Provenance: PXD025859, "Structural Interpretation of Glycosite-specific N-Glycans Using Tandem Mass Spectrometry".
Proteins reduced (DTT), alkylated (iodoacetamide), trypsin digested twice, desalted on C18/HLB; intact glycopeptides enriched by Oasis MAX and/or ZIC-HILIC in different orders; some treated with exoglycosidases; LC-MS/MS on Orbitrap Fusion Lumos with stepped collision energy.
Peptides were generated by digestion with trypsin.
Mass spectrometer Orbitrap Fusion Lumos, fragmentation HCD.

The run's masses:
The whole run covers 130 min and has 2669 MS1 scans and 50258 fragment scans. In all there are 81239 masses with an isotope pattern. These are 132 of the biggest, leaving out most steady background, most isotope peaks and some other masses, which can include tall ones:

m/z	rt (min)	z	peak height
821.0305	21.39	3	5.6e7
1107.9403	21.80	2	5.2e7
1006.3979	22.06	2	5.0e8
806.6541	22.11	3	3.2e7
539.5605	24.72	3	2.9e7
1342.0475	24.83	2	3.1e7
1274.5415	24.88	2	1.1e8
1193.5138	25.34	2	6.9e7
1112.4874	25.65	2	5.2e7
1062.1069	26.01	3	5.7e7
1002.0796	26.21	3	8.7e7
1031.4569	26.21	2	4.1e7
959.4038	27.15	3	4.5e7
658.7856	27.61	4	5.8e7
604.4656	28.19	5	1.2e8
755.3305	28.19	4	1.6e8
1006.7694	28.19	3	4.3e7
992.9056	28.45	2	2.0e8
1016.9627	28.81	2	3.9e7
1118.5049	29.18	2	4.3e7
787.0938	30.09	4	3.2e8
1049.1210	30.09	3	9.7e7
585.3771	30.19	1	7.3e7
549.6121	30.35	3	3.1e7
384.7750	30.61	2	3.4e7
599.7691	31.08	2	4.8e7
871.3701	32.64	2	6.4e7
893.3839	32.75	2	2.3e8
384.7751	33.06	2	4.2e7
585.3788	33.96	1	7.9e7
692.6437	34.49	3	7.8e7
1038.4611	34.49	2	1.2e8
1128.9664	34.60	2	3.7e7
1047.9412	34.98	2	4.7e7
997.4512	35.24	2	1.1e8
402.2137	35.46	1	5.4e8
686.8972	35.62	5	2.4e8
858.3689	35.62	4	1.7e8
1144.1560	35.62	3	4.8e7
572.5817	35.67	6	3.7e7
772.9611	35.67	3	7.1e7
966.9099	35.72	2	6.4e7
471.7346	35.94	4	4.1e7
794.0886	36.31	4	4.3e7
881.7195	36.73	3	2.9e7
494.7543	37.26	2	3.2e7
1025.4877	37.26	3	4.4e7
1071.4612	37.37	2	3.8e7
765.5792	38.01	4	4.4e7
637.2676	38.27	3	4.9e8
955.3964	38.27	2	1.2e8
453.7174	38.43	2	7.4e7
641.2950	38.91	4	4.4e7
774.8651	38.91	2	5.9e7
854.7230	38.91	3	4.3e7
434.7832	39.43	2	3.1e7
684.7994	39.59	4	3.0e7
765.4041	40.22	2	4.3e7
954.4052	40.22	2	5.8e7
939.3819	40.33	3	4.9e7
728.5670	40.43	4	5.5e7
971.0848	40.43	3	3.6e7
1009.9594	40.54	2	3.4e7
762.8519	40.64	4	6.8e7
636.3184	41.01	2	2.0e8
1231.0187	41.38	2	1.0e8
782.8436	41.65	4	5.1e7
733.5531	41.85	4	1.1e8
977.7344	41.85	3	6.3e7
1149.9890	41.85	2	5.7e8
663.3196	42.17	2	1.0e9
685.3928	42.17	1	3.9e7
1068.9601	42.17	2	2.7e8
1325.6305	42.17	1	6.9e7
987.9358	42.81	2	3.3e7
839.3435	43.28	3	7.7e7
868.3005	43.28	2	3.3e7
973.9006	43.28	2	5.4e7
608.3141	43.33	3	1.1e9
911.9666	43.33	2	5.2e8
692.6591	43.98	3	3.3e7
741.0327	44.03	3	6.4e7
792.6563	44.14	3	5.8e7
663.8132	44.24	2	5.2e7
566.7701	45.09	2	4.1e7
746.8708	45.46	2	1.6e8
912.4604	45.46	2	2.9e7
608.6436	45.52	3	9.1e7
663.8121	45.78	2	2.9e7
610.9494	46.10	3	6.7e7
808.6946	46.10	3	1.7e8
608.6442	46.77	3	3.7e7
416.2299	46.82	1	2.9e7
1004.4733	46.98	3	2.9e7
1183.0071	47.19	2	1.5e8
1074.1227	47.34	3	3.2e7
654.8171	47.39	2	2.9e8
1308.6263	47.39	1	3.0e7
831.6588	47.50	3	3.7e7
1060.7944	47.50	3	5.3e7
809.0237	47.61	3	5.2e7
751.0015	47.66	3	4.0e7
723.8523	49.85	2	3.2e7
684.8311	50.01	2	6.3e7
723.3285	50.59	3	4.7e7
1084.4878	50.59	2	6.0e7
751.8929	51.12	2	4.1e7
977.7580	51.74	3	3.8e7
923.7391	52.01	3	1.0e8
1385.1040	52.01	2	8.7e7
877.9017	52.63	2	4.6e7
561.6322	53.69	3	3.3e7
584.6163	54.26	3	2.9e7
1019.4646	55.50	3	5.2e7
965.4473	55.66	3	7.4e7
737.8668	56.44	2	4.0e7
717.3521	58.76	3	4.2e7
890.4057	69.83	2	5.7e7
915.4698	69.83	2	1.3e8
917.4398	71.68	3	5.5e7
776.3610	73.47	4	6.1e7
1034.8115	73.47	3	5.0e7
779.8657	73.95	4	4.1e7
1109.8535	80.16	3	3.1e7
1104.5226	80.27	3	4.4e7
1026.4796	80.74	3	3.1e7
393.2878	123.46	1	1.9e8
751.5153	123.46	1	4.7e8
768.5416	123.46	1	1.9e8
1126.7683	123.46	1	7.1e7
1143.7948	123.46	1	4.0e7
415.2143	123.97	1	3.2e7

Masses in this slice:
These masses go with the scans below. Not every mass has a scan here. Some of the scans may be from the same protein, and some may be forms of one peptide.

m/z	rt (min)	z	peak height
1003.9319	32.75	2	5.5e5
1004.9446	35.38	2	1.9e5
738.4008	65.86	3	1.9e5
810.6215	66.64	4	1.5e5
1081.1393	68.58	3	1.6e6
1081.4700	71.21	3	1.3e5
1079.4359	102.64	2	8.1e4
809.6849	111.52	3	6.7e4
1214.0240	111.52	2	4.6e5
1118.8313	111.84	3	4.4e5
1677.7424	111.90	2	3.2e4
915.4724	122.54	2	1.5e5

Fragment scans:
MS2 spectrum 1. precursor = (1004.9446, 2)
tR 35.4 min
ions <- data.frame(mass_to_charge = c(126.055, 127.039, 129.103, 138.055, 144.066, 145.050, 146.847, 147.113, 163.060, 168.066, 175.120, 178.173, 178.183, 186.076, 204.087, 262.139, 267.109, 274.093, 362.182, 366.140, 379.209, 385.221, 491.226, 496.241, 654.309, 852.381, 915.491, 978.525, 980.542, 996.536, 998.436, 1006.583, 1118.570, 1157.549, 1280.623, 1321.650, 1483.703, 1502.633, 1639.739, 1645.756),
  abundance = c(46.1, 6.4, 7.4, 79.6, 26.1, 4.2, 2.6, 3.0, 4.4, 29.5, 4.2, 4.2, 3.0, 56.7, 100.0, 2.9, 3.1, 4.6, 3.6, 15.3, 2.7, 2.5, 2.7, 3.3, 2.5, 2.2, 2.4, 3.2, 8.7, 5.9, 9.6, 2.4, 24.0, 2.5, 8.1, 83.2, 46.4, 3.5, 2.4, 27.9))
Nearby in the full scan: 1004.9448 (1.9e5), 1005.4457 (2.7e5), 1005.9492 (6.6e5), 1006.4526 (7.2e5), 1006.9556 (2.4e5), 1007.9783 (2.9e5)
ID: QIHEADTTEDQSGTSFDK
Conf.: 0.90
From: Sodium/potassium-transporting ATPase subunit alpha-3 (Atp1a3, Q6PIC6)
Peak labels:
129.103	y1-H2O
147.113	y1
262.139	y2
362.182	b3-NH3
379.209	b3
491.226	b4-NH3
496.241	y4
654.309	y6
852.381	y8-NH3

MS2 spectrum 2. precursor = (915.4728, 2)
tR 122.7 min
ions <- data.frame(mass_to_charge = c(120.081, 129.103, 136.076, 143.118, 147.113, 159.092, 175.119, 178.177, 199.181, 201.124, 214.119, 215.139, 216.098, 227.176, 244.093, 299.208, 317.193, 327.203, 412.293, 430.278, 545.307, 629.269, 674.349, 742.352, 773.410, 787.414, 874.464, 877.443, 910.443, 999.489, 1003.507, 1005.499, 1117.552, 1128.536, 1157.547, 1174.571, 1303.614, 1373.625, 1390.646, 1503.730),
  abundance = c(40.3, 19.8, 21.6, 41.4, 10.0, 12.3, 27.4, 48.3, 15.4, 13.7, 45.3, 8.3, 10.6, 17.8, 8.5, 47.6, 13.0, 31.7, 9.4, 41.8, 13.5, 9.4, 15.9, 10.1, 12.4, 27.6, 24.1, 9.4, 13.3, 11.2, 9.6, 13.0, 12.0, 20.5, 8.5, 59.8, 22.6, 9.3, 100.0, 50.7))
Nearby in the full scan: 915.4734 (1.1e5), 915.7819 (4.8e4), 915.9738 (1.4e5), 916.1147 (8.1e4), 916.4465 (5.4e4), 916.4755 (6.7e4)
ID: GVGIISEGNETVEDIAAR
Conf.: 0.99
From: Sodium/potassium-transporting ATPase subunit alpha-3 (Atp1a3, Q6PIC6) (or a close relative)
Peak labels:
129.103	a2
175.119	y1
199.181	int II-CO
201.124	int IS
214.119	b3
216.098	int NE-CO
227.176	int II
244.093	int NE
299.208	a4
317.193	y3
327.203	b4
430.278	y4
545.307	y5
674.349	y6
773.410	y7
874.464	y8
1003.507	y9
1117.552	y10
1157.547	y11-NH3
1174.571	y11
1303.614	y12
1373.625	y13-NH3
1390.646	y13
1503.730	y14

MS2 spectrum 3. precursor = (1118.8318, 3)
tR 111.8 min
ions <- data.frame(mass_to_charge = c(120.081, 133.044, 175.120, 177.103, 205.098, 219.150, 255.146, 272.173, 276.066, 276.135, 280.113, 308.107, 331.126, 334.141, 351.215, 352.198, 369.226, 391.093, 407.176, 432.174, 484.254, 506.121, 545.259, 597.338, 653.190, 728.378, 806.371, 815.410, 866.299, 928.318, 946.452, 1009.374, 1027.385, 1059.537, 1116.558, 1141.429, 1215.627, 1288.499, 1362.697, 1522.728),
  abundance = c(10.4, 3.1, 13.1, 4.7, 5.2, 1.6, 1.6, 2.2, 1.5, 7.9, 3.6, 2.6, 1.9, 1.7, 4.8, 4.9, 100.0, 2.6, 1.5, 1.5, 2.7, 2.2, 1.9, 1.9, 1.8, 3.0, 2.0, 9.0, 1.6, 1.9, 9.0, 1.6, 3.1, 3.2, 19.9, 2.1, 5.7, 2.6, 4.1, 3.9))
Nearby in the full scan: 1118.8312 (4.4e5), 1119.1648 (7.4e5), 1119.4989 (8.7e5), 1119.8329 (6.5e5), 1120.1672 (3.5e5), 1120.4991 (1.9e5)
ID: GFAFDC[+57.0215]DDVNFTTDNLC[+57.0215]FVGLMSMIDPPR
Conf.: 0.99
From: Sodium/potassium-transporting ATPase subunit alpha-3 (Atp1a3, Q6PIC6)
Peak labels:
120.081	imm F
133.044	imm C(cam)
175.120	y1
177.103	a2
205.098	b2
255.146	y2-NH3
272.173	y2
276.066	int DC[+57.0215]
276.135	b3
280.113	int C[+57.0215]F-CO
308.107	int C[+57.0215]F
331.126	int TDN
334.141	int AFD
351.215	y3-H2O
352.198	y3-NH3
369.226	y3
391.093	int DC[+57.0215]D
407.176	int C[+57.0215]FV
432.174	int TTDN
484.254	y4
506.121	int DC[+57.0215]DD
597.338	y5
728.378	y6
815.410	y7
928.318	b8
946.452	y8
1009.374	b9-H2O
1027.385	b9
1059.537	y9
1116.558	y10
1141.429	b10
1215.627	y11
1288.499	b11
1362.697	y12
1522.728	y13

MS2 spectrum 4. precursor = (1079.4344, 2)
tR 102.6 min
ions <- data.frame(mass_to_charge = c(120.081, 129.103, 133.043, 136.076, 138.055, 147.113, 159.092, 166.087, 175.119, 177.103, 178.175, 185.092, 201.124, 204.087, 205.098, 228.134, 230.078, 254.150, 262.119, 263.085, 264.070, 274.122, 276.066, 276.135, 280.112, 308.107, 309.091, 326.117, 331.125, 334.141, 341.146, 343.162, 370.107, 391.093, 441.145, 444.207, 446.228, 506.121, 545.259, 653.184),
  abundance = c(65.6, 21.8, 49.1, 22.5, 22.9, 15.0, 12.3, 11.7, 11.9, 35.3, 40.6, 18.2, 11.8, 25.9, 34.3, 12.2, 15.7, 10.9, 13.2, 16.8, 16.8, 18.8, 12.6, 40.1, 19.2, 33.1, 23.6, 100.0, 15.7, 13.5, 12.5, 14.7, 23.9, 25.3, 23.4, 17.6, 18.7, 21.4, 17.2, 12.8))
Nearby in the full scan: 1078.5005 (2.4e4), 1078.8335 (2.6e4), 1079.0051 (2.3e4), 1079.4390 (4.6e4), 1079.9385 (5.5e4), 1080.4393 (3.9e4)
Compared with scan 3, this peptide measures about 1196.62 Da lighter. The peaks in common include scan 3's b2 and b3. Shifted by that mass: scan 3's y13 to 326.117 (y2 here).
ID: GFAFDC[+57.0215]DDVNFTTDNLC[+57.0215]F
Conf.: 0.60
Other contenders: none of these (0.40)
From: Sodium/potassium-transporting ATPase subunit alpha-3 (Atp1a3, Q6PIC6), if the peptide is right
Peak labels:
120.081	imm F
133.043	imm C(cam)
166.087	y1
177.103	a2
205.098	b2
276.135	b3
308.107	y2-H2O
326.117	y2
331.125	int TDN
334.141	int AFD
343.162	int DNL
391.093	int DC[+57.0215]D
444.207	int TDNL
506.121	int DC[+57.0215]DD

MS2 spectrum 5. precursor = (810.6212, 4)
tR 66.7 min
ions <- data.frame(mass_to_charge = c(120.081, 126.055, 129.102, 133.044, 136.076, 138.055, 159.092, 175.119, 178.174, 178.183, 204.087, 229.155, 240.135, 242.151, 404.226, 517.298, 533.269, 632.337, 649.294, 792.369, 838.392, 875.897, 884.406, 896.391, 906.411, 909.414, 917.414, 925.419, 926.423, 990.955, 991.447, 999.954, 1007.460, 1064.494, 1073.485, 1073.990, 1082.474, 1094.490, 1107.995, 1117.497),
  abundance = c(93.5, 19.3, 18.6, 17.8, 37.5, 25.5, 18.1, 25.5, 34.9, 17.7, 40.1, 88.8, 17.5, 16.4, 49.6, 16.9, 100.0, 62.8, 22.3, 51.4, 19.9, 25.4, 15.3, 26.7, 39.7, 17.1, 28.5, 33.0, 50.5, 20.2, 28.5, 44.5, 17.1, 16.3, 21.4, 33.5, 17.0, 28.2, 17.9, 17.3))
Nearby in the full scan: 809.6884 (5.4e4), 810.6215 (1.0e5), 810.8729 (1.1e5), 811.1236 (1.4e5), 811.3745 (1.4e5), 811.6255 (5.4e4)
ID: SPDC[+57.0215]THDNPLETRNITFFSTNC[+57.0215]VEGTAR
Conf.: 0.90
From: Sodium/potassium-transporting ATPase subunit alpha-3 (Atp1a3, Q6PIC6)
Peak labels:
120.081	imm F
133.044	imm C(cam)
175.119	y1
404.226	y4
533.269	y5
632.337	y6
792.369	y7
875.897	b15(2+)
906.411	y8
917.414	b16-H2O(2+)
926.423	b16(2+)
990.955	b17-H2O(2+)
991.447	b17-NH3(2+)
999.954	b17(2+)
1007.460	y9
1073.485	b18(2+)
1073.990	b18(2+) isotope
1094.490	y10
1107.995	b19-H2O(2+)

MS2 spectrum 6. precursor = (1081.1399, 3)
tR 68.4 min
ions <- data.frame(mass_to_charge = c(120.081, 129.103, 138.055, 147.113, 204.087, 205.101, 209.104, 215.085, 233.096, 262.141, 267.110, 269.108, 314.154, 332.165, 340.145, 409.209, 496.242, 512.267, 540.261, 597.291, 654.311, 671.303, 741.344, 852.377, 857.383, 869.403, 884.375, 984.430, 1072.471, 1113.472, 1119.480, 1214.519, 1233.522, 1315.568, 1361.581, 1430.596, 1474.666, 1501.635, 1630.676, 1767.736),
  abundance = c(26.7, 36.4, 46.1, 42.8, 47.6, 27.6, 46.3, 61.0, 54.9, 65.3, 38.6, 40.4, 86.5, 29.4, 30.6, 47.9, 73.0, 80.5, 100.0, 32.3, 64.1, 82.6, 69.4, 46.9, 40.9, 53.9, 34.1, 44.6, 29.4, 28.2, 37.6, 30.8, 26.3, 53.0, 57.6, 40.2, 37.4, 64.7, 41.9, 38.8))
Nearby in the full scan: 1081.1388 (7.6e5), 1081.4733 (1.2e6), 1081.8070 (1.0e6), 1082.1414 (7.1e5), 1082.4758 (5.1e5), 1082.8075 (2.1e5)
Compared with scan 1, this peptide measures about 1232.52 Da heavier. The peaks in common include that scan's y1, y2, y4 and y6.
ID: MTVAHMWFDNQIHEADTTEDQSGTSFDK
Conf.: 0.99
From: Sodium/potassium-transporting ATPase subunit alpha-3 (Atp1a3, Q6PIC6)
Peak labels:
120.081	imm F
129.103	y1-H2O
147.113	y1
205.101	a2
209.104	int AH
215.085	b2-H2O
233.096	b2
262.141	y2
267.110	int HE
269.108	int HM
314.154	b3-H2O
332.165	b3
340.145	int AHM
409.209	y3
496.242	y4
512.267	a5
540.261	b5
597.291	y5
654.311	y6
671.303	b6
741.344	y7
852.377	y8-NH3
857.383	b7
869.403	y8
884.375	y16(2+)
984.430	y9
1113.472	y10
1119.480	b9
1214.519	y11
1233.522	b10
1315.568	y12
1361.581	b11
1430.596	y13
1474.666	b12
1501.635	y14
1630.676	y15
1767.736	y16

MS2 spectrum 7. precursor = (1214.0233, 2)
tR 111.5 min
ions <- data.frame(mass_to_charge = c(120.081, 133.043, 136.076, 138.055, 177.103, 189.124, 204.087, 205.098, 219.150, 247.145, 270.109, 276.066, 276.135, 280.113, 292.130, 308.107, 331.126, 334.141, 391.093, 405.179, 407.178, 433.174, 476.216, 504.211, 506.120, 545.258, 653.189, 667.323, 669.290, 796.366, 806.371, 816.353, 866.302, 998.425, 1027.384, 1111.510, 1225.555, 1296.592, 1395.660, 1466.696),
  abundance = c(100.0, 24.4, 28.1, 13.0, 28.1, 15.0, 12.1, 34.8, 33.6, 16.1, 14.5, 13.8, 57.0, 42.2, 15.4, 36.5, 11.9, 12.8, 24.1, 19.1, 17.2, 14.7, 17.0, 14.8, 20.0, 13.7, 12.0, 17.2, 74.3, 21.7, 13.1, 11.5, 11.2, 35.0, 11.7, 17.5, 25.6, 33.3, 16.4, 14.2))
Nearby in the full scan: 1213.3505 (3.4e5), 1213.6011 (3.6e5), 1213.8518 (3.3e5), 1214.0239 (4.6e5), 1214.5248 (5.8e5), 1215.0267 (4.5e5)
Compared with scan 3, the neutral mass is about 927.44 Da lighter. The peaks in common include scan 3's b2, b3 and b9.
ID: GFAFDC[+57.0215]DDVNFTTDNLC[+57.0215]FVGL
Conf.: 0.55
Other contenders: none of these (0.45)
From: Sodium/potassium-transporting ATPase subunit alpha-3 (Atp1a3, Q6PIC6), if the peptide is right
Peak labels:
120.081	imm F
133.043	imm C(cam)
177.103	a2
189.124	y2
205.098	b2
276.135	b3
331.126	int TDN
334.141	int AFD
391.093	int DC[+57.0215]D
476.216	int DVNF
506.120	int DC[+57.0215]DD
1027.384	b9

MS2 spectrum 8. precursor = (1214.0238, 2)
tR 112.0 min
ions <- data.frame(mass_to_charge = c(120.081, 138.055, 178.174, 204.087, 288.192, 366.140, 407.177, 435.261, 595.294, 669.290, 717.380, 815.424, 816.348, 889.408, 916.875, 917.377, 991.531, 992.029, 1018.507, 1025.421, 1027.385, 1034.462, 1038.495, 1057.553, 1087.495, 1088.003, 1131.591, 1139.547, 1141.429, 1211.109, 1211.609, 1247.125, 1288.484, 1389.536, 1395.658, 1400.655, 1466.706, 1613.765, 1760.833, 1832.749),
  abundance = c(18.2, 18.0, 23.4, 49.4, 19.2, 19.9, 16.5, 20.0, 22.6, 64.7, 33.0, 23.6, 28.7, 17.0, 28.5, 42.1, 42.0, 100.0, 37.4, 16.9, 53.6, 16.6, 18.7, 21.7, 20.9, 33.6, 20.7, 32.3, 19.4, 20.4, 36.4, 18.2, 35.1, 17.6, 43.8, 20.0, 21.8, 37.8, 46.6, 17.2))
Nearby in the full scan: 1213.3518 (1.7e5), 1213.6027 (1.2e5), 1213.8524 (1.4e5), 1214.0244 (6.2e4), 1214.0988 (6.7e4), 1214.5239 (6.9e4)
Against scan 3, the neutral mass is about 927.44 Da lighter. The peaks in common include scan 3's b9 and b10. Shifted by that mass: that scan's y11 to 288.192 (y3 here), y12 to 435.261 (y4 here), y13 to 595.294 (y5 here).
ID: GFAFDC[+57.0215]DDVNFTTDNLC[+57.0215]FVGL
Conf.: 0.90
From: Sodium/potassium-transporting ATPase subunit alpha-3 (Atp1a3, Q6PIC6)
Peak labels:
120.081	imm F
288.192	y3
407.177	int C[+57.0215]FV
435.261	y4
595.294	y5
1027.385	b9
1038.495	y9
1139.547	y10
1141.429	b10
1389.536	b12
1400.655	y12
1832.749	b16

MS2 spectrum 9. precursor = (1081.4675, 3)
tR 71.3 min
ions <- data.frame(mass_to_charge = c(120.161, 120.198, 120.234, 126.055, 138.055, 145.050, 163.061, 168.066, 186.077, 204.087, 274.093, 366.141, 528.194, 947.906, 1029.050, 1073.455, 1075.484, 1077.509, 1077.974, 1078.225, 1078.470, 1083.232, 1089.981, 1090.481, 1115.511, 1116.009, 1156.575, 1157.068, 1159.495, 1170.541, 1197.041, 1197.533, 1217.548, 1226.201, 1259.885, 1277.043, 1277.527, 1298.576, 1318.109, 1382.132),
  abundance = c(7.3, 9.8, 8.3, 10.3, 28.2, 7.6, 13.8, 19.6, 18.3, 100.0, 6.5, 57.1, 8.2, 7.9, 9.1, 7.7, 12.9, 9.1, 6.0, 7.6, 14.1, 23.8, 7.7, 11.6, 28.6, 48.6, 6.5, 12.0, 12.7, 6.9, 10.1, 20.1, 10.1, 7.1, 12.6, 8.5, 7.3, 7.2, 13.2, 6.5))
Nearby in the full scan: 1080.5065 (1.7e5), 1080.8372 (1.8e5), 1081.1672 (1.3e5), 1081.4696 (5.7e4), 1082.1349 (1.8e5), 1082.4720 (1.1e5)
ID: no peptide assigned

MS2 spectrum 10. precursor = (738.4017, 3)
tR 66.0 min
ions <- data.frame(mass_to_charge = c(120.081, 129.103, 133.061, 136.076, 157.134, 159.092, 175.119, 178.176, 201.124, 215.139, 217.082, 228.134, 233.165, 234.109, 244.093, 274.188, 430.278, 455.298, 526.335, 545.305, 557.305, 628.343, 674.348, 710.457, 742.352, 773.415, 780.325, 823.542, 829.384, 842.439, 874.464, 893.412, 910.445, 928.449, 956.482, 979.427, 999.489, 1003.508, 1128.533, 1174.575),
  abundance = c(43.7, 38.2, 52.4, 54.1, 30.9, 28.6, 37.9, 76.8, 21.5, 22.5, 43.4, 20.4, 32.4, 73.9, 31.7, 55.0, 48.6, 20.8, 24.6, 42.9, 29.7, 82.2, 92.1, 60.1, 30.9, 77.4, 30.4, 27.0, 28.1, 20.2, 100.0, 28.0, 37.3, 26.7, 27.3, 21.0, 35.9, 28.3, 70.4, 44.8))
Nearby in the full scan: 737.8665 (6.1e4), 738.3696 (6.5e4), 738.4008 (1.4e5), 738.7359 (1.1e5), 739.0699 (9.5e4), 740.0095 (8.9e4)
Relative to scan 2, this peptide measures about 383.25 Da heavier. The peaks in common include scan 2's y1, y4, y5, y6, y7, y8, y9 and y11. Shifted by that mass: scan 2's b4 to 710.457 (b8 here).
ID: AIAKGVGIISEGNETVEDIAAR
Conf.: 0.90
From: Sodium/potassium-transporting ATPase subunit alpha-3 (Atp1a3, Q6PIC6) (or a close relative)
Peak labels:
157.134	a2
175.119	y1
430.278	y4
545.305	y5
674.348	y6
710.457	b8
773.415	y7
823.542	b9
874.464	y8
1003.508	y9
1174.575	y11

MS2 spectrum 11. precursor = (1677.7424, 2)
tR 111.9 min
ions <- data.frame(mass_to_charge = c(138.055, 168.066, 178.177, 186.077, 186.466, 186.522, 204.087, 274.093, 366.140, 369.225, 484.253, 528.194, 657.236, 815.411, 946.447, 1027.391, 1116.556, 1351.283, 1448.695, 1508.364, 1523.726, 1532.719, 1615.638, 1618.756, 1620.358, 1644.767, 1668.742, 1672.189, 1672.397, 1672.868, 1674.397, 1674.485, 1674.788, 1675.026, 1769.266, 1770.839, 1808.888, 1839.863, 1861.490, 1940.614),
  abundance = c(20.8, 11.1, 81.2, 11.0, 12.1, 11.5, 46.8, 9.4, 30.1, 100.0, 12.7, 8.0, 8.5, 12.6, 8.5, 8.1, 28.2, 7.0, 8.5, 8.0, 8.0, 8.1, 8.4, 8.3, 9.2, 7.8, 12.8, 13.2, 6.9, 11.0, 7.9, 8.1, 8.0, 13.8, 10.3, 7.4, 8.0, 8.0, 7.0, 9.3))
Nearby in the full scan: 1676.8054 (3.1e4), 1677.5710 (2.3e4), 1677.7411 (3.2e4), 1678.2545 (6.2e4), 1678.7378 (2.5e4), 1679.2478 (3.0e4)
The same neutral mass as scan 3, at another charge and at about the same time. Shared peaks include scan 3's b9, y3, y4, y7, y8 and y10.
ID: GFAFDC[+57.0215]DDVNFTTDNLC[+57.0215]FVGLMSMIDPPR
Conf.: 0.60
Other contenders: none of these (0.40)
From: Sodium/potassium-transporting ATPase subunit alpha-3 (Atp1a3, Q6PIC6), if the peptide is right
Peak labels:
369.225	y3
484.253	y4
815.411	y7
946.447	y8
1027.391	b9
1116.556	y10
1668.742	p-H2O(2+)

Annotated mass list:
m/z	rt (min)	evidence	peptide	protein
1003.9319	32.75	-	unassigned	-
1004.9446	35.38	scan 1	QIHEADTTEDQSGTSFDK	Atp1a3
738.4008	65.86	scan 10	AIAKGVGIISEGNETVEDIAAR	Atp1a3 (or a close relative)
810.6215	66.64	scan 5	SPDC[+57.0215]THDNPLETRNITFFSTNC[+57.0215]VEGTAR	Atp1a3
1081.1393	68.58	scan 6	MTVAHMWFDNQIHEADTTEDQSGTSFDK	Atp1a3
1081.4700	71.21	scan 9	unassigned	-
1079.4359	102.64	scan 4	GFAFDC[+57.0215]DDVNFTTDNLC[+57.0215]F (uncertain)	Atp1a3, if the peptide is right
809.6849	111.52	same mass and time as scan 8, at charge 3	GFAFDC[+57.0215]DDVNFTTDNLC[+57.0215]FVGL	Atp1a3
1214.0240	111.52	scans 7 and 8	GFAFDC[+57.0215]DDVNFTTDNLC[+57.0215]FVGL	Atp1a3
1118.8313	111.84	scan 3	GFAFDC[+57.0215]DDVNFTTDNLC[+57.0215]FVGLMSMIDPPR	Atp1a3
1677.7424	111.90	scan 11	GFAFDC[+57.0215]DDVNFTTDNLC[+57.0215]FVGLMSMIDPPR (uncertain)	Atp1a3, if the peptide is right
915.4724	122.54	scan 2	GVGIISEGNETVEDIAAR	Atp1a3 (or a close relative)

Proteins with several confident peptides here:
- Scans 1, 2, 3, 5, 6, 8 and 10: 7 peptides of Sodium/potassium-transporting ATPase subunit alpha-3 (Atp1a3, Q6PIC6). These scans cover residues 218-245, 376-403, 558-586 and 616-637 of its 1013 residues. 2 of the peptides could also come from a close relative. Scans 4, 7 and 11 may belong here too.